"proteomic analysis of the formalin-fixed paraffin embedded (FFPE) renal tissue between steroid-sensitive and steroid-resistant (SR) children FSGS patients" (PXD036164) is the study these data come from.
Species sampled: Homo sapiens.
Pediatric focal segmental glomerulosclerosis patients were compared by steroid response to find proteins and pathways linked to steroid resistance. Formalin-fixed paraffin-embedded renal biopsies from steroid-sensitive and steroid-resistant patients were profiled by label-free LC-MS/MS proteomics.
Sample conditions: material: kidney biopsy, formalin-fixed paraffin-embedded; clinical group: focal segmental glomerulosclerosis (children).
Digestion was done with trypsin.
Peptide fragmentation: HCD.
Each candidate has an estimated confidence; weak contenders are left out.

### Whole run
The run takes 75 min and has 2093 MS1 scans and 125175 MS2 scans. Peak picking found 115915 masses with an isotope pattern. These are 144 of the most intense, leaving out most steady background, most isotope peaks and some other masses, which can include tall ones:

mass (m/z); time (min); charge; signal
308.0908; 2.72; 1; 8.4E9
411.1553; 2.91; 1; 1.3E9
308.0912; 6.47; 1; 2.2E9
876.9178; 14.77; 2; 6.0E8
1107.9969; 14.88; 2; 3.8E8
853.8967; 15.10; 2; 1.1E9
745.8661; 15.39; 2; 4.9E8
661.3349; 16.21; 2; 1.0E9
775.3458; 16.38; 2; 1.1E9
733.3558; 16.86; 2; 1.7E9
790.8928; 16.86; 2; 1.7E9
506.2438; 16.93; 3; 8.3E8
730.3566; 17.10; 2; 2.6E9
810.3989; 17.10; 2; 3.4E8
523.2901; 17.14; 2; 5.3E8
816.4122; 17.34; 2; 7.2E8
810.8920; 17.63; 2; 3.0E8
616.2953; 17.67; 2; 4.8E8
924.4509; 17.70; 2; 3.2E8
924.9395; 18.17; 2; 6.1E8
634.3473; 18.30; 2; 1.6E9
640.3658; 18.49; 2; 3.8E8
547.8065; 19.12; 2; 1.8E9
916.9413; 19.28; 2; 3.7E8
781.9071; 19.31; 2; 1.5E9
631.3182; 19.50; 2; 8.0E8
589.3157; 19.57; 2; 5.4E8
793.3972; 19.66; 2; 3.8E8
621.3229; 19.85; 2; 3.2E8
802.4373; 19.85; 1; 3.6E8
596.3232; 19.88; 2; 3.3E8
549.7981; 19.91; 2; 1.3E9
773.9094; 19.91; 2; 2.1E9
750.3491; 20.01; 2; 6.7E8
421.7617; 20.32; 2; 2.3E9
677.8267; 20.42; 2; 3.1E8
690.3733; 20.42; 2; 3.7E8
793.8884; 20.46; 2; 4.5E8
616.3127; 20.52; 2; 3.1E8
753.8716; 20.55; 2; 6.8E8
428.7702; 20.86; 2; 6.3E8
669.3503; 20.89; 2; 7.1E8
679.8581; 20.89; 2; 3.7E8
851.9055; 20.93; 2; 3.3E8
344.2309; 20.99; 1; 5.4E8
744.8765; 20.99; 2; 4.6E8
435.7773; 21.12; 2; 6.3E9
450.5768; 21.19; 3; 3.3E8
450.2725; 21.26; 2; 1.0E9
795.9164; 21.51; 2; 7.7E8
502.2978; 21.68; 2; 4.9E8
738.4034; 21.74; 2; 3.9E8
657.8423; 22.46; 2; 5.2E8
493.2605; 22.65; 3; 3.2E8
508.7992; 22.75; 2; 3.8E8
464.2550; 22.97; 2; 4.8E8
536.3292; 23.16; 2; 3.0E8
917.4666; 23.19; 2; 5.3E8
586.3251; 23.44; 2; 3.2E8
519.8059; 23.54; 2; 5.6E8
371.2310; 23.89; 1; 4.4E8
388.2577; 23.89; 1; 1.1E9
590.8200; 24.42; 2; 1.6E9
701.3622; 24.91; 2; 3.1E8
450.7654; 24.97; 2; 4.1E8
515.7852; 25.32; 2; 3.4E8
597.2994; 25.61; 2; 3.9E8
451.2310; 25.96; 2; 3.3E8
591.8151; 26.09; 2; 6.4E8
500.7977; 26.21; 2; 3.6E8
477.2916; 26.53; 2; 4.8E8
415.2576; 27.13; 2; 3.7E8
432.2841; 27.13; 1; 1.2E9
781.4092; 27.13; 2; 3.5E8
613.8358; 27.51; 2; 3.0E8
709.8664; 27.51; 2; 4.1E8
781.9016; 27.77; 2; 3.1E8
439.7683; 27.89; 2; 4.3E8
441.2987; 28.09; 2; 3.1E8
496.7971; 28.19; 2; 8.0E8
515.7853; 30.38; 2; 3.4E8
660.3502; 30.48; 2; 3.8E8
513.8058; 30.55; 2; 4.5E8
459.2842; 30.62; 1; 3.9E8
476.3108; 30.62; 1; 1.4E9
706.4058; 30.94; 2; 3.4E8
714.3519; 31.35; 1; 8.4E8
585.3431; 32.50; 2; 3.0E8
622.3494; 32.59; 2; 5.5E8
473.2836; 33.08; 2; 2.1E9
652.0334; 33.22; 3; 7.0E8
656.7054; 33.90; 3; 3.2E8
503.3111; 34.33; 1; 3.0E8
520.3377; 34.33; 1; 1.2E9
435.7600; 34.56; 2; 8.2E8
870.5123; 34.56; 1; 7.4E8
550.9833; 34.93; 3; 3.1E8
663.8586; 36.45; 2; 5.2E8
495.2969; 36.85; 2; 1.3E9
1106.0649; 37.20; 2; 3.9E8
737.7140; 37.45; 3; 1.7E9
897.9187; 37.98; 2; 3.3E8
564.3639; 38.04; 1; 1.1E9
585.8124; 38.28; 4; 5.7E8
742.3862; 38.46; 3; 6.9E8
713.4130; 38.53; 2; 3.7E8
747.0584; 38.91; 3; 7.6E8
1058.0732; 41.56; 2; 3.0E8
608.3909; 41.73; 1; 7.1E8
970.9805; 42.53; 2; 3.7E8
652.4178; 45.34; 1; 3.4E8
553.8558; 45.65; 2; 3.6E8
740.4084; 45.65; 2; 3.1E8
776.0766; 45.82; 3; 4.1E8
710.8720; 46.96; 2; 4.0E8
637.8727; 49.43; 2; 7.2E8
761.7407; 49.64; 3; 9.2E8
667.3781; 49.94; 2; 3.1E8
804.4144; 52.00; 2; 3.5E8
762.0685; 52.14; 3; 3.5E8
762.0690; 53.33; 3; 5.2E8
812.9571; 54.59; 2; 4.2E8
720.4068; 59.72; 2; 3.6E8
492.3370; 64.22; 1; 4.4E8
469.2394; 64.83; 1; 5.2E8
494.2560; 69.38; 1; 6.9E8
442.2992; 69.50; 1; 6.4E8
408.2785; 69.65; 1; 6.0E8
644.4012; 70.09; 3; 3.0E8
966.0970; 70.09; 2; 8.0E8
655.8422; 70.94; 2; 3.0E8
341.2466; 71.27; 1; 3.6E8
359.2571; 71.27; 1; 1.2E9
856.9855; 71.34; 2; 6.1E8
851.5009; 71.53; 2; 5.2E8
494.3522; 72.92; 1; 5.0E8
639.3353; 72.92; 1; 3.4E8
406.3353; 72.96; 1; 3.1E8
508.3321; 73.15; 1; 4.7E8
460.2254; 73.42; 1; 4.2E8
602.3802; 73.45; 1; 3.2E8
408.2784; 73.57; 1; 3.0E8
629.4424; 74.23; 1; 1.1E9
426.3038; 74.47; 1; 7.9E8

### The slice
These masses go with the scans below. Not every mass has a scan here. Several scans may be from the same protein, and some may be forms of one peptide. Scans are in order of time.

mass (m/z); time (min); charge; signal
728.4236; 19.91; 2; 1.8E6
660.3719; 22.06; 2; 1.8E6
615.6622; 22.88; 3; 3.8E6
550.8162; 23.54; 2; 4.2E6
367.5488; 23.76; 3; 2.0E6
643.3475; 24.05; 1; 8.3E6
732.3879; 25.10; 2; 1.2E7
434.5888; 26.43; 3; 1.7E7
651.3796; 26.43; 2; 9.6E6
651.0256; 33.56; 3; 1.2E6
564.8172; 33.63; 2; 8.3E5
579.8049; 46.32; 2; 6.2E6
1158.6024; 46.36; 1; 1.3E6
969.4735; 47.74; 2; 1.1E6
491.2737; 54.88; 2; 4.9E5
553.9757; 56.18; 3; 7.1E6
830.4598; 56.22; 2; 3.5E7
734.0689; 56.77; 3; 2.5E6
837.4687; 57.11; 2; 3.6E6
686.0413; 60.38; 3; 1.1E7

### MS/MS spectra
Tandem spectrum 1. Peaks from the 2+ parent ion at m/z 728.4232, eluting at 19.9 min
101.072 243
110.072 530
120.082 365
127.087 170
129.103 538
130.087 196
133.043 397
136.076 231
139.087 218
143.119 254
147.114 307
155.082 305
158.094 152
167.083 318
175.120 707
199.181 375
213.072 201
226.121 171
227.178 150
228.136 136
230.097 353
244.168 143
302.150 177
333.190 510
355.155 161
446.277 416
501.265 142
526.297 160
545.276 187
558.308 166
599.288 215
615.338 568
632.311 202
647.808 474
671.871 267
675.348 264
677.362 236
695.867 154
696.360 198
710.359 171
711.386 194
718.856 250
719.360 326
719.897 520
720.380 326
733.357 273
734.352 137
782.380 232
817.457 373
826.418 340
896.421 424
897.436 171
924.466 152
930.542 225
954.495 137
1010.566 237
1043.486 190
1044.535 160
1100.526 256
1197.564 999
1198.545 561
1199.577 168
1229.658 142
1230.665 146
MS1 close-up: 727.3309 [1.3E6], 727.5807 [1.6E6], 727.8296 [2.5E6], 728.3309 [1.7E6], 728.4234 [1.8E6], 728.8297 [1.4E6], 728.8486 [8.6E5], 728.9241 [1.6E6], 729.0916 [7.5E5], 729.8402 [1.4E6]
Best match: LINNAIK[Methyl]NDLASR (prob. 90%)
Protein: AP-2 complex subunit alpha-2 (AP2A2, O94973) (or a close relative)
Peaks accounted for:
175.120 y1
615.338 y11^2
719.897 prec-NH3^2
333.190 y3
446.277 y4
199.181 a2
817.457 y7
671.871 y12^2
675.348 y6
1010.566 b9
930.542 y8
558.308 y10^2
526.297 b5
158.094 y1-NH3
227.178 b2
1230.665 y11+i
1229.658 y11

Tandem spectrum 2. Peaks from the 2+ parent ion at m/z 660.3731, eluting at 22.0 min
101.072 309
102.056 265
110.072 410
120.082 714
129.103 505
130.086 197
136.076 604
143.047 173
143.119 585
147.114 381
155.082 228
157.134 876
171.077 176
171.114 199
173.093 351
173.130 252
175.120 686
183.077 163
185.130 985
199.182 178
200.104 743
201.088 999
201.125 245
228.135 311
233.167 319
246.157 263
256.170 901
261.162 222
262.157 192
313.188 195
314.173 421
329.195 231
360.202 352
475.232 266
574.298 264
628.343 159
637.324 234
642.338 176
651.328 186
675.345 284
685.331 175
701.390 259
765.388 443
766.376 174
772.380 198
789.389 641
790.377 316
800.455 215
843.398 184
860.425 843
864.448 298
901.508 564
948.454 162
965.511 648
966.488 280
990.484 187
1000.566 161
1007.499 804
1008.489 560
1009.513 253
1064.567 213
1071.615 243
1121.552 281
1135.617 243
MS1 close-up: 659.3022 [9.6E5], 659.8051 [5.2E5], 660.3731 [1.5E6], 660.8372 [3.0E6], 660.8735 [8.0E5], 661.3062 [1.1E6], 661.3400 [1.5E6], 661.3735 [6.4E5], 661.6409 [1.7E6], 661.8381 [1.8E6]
Best match: AIAVTVQE[Methyl]M[Oxidation]VTK (prob. 85%)
Protein: Talin-1 (TLN1, Q9Y490)
Peaks accounted for:
185.130 b2
256.170 b3
157.134 a2
965.511 y8
901.508 y8-CH4SO
129.103 y1-H2O
765.388 y6
147.114 y1
101.072 imm Q
864.448 y7
701.390 y6-CH4SO
1071.615 y10-CH4SO
1135.617 y10
637.324 y5
800.455 y7-CH4SO
1064.567 y9
130.086 y1-NH3
948.454 y8-NH3

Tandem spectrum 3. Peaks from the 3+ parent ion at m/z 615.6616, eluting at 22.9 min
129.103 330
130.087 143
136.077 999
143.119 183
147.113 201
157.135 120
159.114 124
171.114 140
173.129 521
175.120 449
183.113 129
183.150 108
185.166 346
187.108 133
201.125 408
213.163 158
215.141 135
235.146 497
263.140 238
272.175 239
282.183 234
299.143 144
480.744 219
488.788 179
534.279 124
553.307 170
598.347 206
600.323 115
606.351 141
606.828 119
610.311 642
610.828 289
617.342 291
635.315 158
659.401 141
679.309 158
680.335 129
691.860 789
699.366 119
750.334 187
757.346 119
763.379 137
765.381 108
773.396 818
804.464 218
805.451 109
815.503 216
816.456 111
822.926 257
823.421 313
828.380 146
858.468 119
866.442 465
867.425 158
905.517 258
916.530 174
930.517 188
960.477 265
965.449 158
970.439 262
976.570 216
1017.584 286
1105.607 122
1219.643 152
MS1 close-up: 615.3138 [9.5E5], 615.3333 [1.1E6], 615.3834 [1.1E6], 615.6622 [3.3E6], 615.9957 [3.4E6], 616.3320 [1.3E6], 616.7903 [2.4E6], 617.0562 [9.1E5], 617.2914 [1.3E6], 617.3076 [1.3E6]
Best match: ISVYYNEATGGK[Dimethyl]YVPR (prob. 85%)
Protein: Tubulin beta chain (TUBB, P07437)
Peaks accounted for:
136.077 imm Y
773.396 y13^2
691.860 y12^2
173.129 a2
235.146 int VY-CO
866.442 y15^2
175.120 y1
201.125 b2
823.421 y14^2+i
905.517 y8
822.926 y14^2
272.175 y2
263.140 int VY
282.183 b3-H2O
804.464 y7
976.570 y9
488.788 y9^2
553.307 y10^2
1219.643 y11
187.108 int SV
183.113 b2-H2O
159.114 int SV-CO
1105.607 y10

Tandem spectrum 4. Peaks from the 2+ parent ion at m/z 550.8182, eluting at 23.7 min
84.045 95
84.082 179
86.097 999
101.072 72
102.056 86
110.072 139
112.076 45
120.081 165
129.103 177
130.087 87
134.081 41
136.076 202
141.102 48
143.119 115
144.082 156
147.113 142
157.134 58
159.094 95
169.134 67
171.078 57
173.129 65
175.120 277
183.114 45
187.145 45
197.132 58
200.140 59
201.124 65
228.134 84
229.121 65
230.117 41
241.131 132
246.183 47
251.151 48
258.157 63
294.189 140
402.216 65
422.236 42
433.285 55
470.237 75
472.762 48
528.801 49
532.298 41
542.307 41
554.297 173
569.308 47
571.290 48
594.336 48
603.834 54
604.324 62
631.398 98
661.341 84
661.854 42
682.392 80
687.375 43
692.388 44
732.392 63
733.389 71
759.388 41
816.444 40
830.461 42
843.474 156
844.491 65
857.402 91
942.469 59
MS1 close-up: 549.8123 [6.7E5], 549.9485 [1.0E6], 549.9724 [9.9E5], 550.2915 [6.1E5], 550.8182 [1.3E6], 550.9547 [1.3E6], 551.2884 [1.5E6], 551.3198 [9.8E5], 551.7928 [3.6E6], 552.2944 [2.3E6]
Best match: TRPDVLPFR (prob. 98%)
Protein: Cingulin-like protein 1 (CGNL1, Q0VF96)
Peaks accounted for:
86.097 imm L/I
175.120 y1
120.081 imm F
843.474 y7
241.131 b2-NH3
631.398 y5
682.392 b6
470.237 b4
402.216 y3-NH3
258.157 b2
569.308 b5
422.236 y7^2
542.307 prec-NH3^2

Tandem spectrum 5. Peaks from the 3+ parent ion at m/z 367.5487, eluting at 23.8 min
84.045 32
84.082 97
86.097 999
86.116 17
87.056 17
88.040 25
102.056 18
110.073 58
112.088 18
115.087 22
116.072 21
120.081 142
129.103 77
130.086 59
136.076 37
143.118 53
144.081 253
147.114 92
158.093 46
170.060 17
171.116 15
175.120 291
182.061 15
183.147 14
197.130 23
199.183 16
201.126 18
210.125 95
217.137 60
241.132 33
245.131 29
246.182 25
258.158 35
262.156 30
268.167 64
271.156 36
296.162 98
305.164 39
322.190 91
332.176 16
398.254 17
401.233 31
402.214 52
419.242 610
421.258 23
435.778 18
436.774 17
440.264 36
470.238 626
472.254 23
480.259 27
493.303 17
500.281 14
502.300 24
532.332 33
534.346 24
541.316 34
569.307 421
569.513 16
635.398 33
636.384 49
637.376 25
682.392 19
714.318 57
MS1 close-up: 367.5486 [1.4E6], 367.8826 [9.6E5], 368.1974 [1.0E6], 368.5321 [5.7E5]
The same neutral mass as scan 4, in a different charge state and at about the same time. Recurring here: that scan's b2, b4, b5, b6 and y1.
Best match: TRPDVLPFR (prob. 99%)
Protein: Cingulin-like protein 1 (CGNL1, Q0VF96)
Peaks accounted for:
86.097 imm L/I
470.238 b4
419.242 y3
569.307 b5
175.120 y1
120.081 imm F
210.125 y3^2
322.190 y2
217.137 int PF-CO
402.214 y3-NH3
158.093 y1-NH3
305.164 y2-NH3
258.158 b2
541.316 a5
241.132 b2-NH3
532.332 y4
401.233 y3-H2O
245.131 int PF
88.040 imm D
682.392 b6
112.088 imm R-NH3

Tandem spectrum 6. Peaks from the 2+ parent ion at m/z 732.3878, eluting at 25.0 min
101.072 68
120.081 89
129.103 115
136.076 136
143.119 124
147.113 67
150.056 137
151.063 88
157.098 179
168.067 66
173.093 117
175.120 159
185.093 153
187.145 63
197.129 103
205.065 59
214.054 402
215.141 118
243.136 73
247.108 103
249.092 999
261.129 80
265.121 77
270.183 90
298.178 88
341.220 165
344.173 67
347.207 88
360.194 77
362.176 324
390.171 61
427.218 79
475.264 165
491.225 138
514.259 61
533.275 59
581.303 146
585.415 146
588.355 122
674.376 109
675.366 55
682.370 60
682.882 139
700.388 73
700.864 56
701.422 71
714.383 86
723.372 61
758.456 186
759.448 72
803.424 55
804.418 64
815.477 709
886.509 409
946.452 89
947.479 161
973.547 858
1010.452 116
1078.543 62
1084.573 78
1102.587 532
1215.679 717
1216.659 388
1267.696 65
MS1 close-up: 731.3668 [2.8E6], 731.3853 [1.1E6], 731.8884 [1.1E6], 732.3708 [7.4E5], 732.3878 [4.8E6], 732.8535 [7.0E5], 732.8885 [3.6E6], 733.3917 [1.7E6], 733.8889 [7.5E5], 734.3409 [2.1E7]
Best match: TM[Oxidation]LESAGGLIQTAR (prob. 99%)
Protein: Talin-1 (TLN1, Q9Y490)
Peaks accounted for:
249.092 b2
973.547 y10
1215.679 y12
815.477 y8
1102.587 y11
886.509 y9
362.176 b3
758.456 y7
475.264 y4
341.220 int GGLI
175.120 y1
185.093 b2-CH4SO
491.225 b4
588.355 y5
215.141 int LE-CO
173.093 int TA
347.207 y3
298.178 b3-CH4SO
261.129 int M[Oxidation]L
427.218 b4-CH4SO
1084.573 y11-H2O
243.136 int LE
700.388 prec-CH4SO^2
101.072 imm Q
723.372 prec-H2O^2
390.171 int M[Oxidation]LE

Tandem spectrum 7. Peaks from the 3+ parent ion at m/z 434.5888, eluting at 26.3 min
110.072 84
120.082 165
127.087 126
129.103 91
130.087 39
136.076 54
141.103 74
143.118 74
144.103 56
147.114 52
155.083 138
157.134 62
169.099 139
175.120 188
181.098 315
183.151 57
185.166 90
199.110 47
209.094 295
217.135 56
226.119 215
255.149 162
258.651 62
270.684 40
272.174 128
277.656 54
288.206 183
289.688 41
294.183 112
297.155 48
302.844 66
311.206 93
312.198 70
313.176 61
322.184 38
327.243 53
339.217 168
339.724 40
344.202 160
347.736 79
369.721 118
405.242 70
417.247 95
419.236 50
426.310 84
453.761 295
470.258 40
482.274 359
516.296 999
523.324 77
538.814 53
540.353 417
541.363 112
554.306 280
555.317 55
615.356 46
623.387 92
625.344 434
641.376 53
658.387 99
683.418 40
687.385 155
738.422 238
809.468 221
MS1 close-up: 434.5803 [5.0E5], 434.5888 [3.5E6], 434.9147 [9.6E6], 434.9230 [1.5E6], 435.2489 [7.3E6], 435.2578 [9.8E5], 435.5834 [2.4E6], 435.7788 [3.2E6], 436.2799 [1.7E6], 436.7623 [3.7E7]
Best match: K[Methyl]LAVNM[Oxidation]VPFPR (prob. 85%)
Protein: Tubulin beta chain (TUBB, P07437) (or a close relative)
Peaks accounted for:
516.296 y4
540.353 b5
175.120 y1
120.082 imm F
255.149 y2-NH3
344.202 b6^2
687.385 b6
272.174 y2
623.387 b6-CH4SO
426.310 b4
523.324 b5-NH3
258.651 y4^2
555.317 b10-H2O^2
327.243 b3
419.236 y3
615.356 y5
270.684 b5^2

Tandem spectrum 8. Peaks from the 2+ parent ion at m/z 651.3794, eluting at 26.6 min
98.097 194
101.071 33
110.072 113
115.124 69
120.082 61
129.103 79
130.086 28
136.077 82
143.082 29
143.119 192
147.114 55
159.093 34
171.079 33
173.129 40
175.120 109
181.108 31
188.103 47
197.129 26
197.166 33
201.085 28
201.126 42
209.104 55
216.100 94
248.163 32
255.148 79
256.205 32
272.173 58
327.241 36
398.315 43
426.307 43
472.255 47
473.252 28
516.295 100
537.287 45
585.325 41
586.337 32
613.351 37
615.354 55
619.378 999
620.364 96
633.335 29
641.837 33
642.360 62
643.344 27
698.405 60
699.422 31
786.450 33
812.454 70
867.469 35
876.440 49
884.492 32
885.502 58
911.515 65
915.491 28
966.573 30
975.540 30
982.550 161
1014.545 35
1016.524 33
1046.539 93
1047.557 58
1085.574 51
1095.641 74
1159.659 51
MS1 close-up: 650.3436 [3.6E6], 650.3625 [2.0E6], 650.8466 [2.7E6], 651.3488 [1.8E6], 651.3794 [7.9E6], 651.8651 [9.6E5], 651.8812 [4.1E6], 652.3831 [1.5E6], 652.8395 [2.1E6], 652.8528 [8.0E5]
The same neutral mass as scan 7, at another charge and at about the same time. Shared peaks include scan 7's b3, b4, y1, y2, y4 and y5.
Best match: K[Methyl]LAVNM[Oxidation]VPFPR (prob. 90%)
Protein: Tubulin beta chain (TUBB, P07437) (or a close relative)
Peaks accounted for:
619.378 prec-CH4SO^2
982.550 y9-CH4SO
175.120 y1
516.295 y4
1046.539 y9
255.148 y2-NH3
115.124 a1
911.515 y8-CH4SO
642.360 prec-H2O^2
120.082 imm F
698.405 y6-CH4SO
272.173 y2
615.354 y5
876.440 y7
398.315 a4
426.307 b4
327.241 b3
786.450 b7
256.205 b2
966.573 b9-CH4SO

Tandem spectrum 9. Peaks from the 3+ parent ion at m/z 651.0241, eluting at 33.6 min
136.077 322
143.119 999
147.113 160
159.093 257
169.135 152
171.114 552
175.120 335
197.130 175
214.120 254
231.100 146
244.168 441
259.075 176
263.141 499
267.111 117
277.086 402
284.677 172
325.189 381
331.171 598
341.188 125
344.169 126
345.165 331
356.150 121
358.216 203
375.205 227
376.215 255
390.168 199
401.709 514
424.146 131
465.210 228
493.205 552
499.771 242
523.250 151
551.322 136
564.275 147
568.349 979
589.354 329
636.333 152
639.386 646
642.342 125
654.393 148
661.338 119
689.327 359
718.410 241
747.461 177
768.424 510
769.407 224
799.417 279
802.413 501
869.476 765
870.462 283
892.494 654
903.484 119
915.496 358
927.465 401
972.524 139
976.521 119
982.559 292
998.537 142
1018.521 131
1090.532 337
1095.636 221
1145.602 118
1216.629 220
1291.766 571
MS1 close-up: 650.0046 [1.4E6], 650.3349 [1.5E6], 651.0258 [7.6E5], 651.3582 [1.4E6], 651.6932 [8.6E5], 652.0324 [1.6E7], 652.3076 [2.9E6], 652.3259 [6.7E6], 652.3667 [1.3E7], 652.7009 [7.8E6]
Best match: LVHLQK[Formyl]WDGQETTLVR (prob. 30%) / [Formyl]-LVHLQKWDGQETTLVR (prob. 5%)
Positional isomers that this scan does not fully resolve.
Protein: Fatty acid-binding protein, heart (FABP3, P05413), if the peptide is right
Peaks accounted for under the best match:
175.120 y1
159.093 imm W
718.410 y6
1216.629 b10-NH3
747.461 b6
1018.521 y9
903.484 y8

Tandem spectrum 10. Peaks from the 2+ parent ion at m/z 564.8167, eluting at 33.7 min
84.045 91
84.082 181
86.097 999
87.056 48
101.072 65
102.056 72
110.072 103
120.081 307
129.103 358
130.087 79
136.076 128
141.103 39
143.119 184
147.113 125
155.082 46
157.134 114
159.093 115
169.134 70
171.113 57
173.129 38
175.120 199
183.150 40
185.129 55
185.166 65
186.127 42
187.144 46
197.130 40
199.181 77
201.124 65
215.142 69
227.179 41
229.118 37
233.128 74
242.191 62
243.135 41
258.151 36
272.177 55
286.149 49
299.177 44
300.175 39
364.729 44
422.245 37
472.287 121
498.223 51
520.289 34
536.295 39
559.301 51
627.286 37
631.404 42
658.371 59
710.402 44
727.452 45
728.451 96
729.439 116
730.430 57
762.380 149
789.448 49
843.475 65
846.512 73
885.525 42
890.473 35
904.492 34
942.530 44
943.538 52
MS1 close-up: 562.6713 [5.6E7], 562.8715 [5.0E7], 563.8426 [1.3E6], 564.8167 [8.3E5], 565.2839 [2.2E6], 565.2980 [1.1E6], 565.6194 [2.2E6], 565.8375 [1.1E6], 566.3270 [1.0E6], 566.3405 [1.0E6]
Best match: unassigned

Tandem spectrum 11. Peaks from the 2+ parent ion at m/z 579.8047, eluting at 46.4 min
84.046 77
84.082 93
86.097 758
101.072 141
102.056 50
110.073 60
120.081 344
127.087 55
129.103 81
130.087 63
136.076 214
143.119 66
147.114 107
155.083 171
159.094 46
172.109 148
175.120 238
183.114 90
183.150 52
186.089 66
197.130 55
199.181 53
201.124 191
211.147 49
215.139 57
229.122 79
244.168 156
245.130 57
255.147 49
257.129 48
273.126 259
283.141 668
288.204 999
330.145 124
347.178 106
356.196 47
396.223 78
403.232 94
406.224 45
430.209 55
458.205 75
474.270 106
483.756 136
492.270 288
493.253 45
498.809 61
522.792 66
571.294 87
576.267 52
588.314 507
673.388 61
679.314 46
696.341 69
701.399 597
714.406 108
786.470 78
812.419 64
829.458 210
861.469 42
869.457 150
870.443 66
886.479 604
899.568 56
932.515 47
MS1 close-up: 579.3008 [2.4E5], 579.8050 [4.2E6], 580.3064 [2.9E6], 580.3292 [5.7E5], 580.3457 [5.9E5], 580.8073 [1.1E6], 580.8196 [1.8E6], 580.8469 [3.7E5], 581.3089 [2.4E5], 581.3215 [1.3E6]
Best match: [Formyl]-FPGQLNADLR (prob. 85%)
Protein: Tubulin beta chain (TUBB, P07437) (or a close relative)
Peaks accounted for:
288.204 y2
86.097 imm L/I
283.141 int PGQ
886.479 y8
701.399 y6
588.314 y5
120.081 imm F
492.270 y9^2
273.126 b2
175.120 y1
829.458 y7
155.083 int PG
869.457 y8-NH3
101.072 imm Q
483.756 y9-NH3^2
330.145 b3
474.270 y4
403.232 y3
571.294 b5
396.223 int PGQL
84.046 imm Q-NH3
458.205 b4
186.089 int GQ
245.130 a2
430.209 a4
127.087 int PG-CO
356.196 int QLN
406.224 y7-H2O^2

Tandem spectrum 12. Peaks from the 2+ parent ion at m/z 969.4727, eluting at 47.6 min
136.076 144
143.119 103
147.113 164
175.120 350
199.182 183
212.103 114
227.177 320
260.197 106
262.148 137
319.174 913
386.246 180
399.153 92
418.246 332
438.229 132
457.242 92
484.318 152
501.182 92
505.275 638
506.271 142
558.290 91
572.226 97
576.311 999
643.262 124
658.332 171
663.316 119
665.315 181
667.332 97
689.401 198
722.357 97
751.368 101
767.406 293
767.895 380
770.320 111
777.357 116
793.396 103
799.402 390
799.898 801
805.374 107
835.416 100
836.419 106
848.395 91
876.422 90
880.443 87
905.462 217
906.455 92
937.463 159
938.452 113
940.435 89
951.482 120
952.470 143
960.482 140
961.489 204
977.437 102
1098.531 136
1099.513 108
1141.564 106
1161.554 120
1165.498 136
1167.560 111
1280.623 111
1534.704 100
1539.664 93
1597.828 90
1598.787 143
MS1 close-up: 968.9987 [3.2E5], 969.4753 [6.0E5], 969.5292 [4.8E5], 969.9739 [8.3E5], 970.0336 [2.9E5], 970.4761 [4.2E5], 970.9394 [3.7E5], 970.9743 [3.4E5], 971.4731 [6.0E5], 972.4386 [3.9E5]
Best match: NPTFM[Oxidation]GLALHC[Trioxidation]IASVGSR (prob. 90%)
Protein: AP-2 complex subunit alpha-2 (AP2A2, O94973)
Peaks accounted for:
576.311 y6
319.174 y3
505.275 y5
175.120 y1
418.246 y4
961.489 b9
689.401 y7
937.463 prec-CH4SO^2
262.148 y2
1098.531 b10
1161.554 y11
663.316 int PTFM[Oxidation]GL
777.357 b7
212.103 b2
977.437 y9
558.290 y6-H2O
848.395 b8

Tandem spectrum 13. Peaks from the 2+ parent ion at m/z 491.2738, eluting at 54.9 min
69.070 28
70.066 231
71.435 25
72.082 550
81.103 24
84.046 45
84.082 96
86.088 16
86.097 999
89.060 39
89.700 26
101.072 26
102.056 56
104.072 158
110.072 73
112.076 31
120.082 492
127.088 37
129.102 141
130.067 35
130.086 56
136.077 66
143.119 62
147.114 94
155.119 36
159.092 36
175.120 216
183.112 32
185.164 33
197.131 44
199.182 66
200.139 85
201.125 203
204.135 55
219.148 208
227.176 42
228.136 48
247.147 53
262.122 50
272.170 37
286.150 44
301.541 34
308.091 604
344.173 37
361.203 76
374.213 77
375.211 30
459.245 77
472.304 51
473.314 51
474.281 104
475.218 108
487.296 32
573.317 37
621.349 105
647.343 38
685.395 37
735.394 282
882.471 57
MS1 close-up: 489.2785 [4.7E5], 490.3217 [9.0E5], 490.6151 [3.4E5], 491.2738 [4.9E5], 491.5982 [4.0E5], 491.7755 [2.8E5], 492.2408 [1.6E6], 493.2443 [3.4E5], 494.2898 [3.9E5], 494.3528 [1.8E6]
Best match: VFNFLWR (prob. 98%)
Protein: Gamma-tubulin complex component 3 (TUBGCP3, Q96CW5)
Peaks accounted for:
86.097 imm L/I
72.082 imm V
120.082 imm F
735.394 y5
175.120 y1
219.148 a2
621.349 b5
474.281 y3
361.203 y2
882.471 y6
247.147 b2
262.122 int FN
344.173 y2-NH3
159.092 imm W

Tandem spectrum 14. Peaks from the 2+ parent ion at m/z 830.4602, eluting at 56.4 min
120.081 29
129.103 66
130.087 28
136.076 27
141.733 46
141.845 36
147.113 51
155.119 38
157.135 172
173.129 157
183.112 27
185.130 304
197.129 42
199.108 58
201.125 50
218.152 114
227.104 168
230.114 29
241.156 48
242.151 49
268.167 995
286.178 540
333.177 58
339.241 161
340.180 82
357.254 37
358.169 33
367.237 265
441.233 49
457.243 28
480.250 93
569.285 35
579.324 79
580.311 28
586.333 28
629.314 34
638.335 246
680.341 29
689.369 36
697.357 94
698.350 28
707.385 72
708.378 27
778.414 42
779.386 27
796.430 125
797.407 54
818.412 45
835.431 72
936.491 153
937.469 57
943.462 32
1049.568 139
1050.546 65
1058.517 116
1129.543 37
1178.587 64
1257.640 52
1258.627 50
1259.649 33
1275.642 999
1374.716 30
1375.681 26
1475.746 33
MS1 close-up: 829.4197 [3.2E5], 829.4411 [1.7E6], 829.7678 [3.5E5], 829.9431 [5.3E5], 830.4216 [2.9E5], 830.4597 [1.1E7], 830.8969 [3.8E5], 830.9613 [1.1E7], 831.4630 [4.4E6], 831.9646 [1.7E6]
Best match: ALTVPELTQQVFDAK (prob. 99%)
Protein: Tubulin beta chain (TUBB, P07437)
Peaks accounted for:
1275.642 y11
268.167 b3-H2O
286.178 b3
185.130 b2
367.237 b4-H2O
638.335 y11^2
157.135 a2
227.104 int PE
936.491 y8
1049.568 y9
218.152 y2
697.357 int PELTQQ
480.250 y4
579.324 y5
707.385 y6
835.431 y7
129.103 y1-H2O
1178.587 y10
333.177 y3
199.108 int PE-CO
1257.640 y11-H2O
147.113 y1
201.125 y2-NH3
1258.627 y11-NH3
441.233 int PELT
818.412 y7-NH3
197.129 int VP
689.369 y6-H2O
1475.746 y13
1374.716 y12
120.081 imm F
230.114 int TQ
130.087 y1-NH3
457.243 int TQQV

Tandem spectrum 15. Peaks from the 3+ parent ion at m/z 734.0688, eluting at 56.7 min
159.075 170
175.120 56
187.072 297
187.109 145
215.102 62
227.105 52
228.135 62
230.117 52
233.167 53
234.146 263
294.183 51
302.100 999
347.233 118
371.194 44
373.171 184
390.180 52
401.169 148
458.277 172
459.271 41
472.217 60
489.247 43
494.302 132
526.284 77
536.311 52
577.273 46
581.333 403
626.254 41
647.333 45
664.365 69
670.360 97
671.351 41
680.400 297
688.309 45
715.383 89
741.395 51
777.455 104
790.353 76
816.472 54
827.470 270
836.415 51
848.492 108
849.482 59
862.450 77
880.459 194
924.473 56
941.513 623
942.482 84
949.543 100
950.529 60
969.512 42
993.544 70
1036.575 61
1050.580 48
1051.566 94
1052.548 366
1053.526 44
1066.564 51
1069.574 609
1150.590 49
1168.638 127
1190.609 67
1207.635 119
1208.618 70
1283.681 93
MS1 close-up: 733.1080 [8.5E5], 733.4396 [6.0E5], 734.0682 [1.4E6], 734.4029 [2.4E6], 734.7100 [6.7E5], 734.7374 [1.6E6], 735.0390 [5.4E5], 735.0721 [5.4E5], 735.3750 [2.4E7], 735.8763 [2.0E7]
Best match: GLKM[Dioxidation]AVTFIGNSTAIQELFK (prob. 85%)
Protein: Tubulin beta chain (TUBB, P07437)
Peaks accounted for:
880.459 b8
1207.635 y11
848.492 y7
777.455 y6
949.543 y8
715.383 b7-H2O
942.482 y17-H2O^2
862.450 b8-H2O
993.544 b9
664.365 y5
1190.609 y11-NH3
1036.575 y9
536.311 y4
294.183 y2
1050.580 b10
647.333 y5-NH3

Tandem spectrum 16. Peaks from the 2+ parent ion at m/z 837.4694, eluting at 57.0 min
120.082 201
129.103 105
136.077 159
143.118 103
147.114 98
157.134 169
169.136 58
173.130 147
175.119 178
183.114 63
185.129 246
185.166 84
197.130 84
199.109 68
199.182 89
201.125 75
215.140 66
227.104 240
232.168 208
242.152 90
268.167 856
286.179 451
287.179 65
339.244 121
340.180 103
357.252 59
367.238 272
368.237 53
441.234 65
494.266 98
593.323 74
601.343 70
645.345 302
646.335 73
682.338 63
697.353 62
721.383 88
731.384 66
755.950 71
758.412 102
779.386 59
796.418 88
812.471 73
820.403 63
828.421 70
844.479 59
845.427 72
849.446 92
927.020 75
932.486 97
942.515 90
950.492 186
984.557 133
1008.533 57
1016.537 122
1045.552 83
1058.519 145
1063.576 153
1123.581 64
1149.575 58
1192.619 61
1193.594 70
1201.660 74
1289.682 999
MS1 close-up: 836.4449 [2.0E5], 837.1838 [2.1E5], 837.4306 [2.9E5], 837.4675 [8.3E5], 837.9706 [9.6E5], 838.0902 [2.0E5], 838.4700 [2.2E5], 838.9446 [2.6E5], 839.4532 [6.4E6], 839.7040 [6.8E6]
Best match: not identified

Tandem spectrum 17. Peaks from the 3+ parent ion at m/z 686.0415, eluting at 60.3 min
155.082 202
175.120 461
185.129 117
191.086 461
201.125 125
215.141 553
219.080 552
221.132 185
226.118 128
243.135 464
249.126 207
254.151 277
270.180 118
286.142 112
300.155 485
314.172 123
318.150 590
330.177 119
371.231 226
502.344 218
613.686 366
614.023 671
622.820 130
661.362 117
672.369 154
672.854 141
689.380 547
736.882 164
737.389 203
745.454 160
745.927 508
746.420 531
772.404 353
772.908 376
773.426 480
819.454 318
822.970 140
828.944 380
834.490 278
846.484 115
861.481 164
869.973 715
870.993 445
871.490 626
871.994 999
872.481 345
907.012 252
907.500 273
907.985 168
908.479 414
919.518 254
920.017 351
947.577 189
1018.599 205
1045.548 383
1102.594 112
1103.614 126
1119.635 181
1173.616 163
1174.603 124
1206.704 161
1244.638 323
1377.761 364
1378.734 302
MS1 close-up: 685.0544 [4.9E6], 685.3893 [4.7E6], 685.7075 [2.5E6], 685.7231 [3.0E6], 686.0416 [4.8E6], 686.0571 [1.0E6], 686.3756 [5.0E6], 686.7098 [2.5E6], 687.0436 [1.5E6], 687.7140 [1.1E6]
Best match: M[Oxidation]AVTFIGNSTAIQELFK[Methyl]R (prob. 65%) / M[Oxidation]AVTFIGNSTAIQE[Methyl]LFKR (prob. 20%)
Positional isomers that this scan does not fully resolve.
Protein: Tubulin beta chain (TUBB, P07437)
Peaks accounted for under the best match:
869.973 y15^2
318.150 b3
219.080 b2
689.380 y12^2
745.927 y13^2
175.120 y1
191.086 a2
1377.761 y12
920.017 y16^2+i
819.454 y14^2
834.490 y6
254.151 b3-CH4SO
919.518 y16^2
1018.599 y8
155.082 b2-CH4SO
947.577 y7
1119.635 y9
861.481 y15-NH3^2
1206.704 y10

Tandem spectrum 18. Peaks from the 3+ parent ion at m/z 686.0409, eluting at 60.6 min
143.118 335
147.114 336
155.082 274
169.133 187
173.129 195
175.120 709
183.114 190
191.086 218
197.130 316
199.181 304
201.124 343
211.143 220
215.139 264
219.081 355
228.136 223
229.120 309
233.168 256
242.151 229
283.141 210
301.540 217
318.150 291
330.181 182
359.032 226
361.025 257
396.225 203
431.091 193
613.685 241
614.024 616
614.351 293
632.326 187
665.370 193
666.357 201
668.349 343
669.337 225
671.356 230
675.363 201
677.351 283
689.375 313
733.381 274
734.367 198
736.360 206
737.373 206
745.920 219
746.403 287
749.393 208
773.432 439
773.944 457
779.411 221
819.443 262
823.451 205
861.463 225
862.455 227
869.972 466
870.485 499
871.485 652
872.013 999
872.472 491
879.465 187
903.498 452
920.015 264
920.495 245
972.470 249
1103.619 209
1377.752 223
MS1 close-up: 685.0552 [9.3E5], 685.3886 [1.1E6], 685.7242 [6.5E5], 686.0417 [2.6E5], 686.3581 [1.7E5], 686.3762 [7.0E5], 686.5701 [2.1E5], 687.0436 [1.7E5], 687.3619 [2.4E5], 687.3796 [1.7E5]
Best match: M[Oxidation]AVTFIGNSTAIQELFK[Methyl]R (prob. 30%) / M[Oxidation]AVTFIGNSTAIQE[Methyl]LFKR (prob. 10%)
Positional isomers that this scan does not fully resolve.
Protein: Tubulin beta chain (TUBB, P07437), if the peptide is right
Peaks accounted for under the best match:
175.120 y1
869.972 y15^2
219.081 b2
689.375 y12^2
318.150 b3
155.082 b2-CH4SO
819.443 y14^2
861.463 y15-NH3^2
1377.752 y12
745.920 y13^2
191.086 a2
736.360 b7

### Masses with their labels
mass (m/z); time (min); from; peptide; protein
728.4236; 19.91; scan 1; LINNAIK[Methyl]NDLASR; AP2A2 (or a close relative)
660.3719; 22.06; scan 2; AIAVTVQE[Methyl]M[Oxidation]VTK; TLN1
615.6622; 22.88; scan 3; ISVYYNEATGGK[Dimethyl]YVPR; TUBB
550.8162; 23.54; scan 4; TRPDVLPFR; CGNL1
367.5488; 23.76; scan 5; TRPDVLPFR; CGNL1
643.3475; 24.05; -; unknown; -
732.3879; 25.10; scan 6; TM[Oxidation]LESAGGLIQTAR; TLN1
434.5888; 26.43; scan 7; K[Methyl]LAVNM[Oxidation]VPFPR; TUBB (or a close relative)
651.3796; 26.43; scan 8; K[Methyl]LAVNM[Oxidation]VPFPR; TUBB (or a close relative)
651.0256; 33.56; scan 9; LVHLQK[Formyl]WDGQETTLVR (only a guess); FABP3, if the peptide is right
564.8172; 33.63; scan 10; unknown; -
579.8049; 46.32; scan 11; [Formyl]-FPGQLNADLR; TUBB (or a close relative)
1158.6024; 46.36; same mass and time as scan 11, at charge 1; [Formyl]-FPGQLNADLR; TUBB (or a close relative)
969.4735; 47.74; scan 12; NPTFM[Oxidation]GLALHC[Trioxidation]IASVGSR; AP2A2
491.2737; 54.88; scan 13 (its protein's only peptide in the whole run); VFNFLWR; TUBGCP3 (rests on one peptide)
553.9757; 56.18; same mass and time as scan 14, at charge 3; ALTVPELTQQVFDAK; TUBB
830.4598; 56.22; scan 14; ALTVPELTQQVFDAK; TUBB
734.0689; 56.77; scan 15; GLKM[Dioxidation]AVTFIGNSTAIQELFK; TUBB
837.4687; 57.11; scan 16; unknown; -
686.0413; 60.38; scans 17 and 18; M[Oxidation]AVTFIGNSTAIQELFK[Methyl]R (site uncertain); TUBB

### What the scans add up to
- Scans 1 and 12: 2 peptides of AP-2 complex subunit alpha-2 (AP2A2, O94973). These scans cover residues 111-141 of its 939 residues. 1 of the peptides could also come from a close relative.
- Scans 2 and 6: 2 peptides of Talin-1 (TLN1, Q9Y490). These scans cover residues 1605-1618 and 1863-1874 of its 2541 residues.
- Scans 3, 7, 8, 11, 14, 15 and 17: 6 peptides of Tubulin beta chain (TUBB, P07437). These scans cover residues 47-62, 242-262, 283-297 and 360-380 of its 444 residues. 2 of the peptides could also come from a close relative. Scan 18 may belong here too.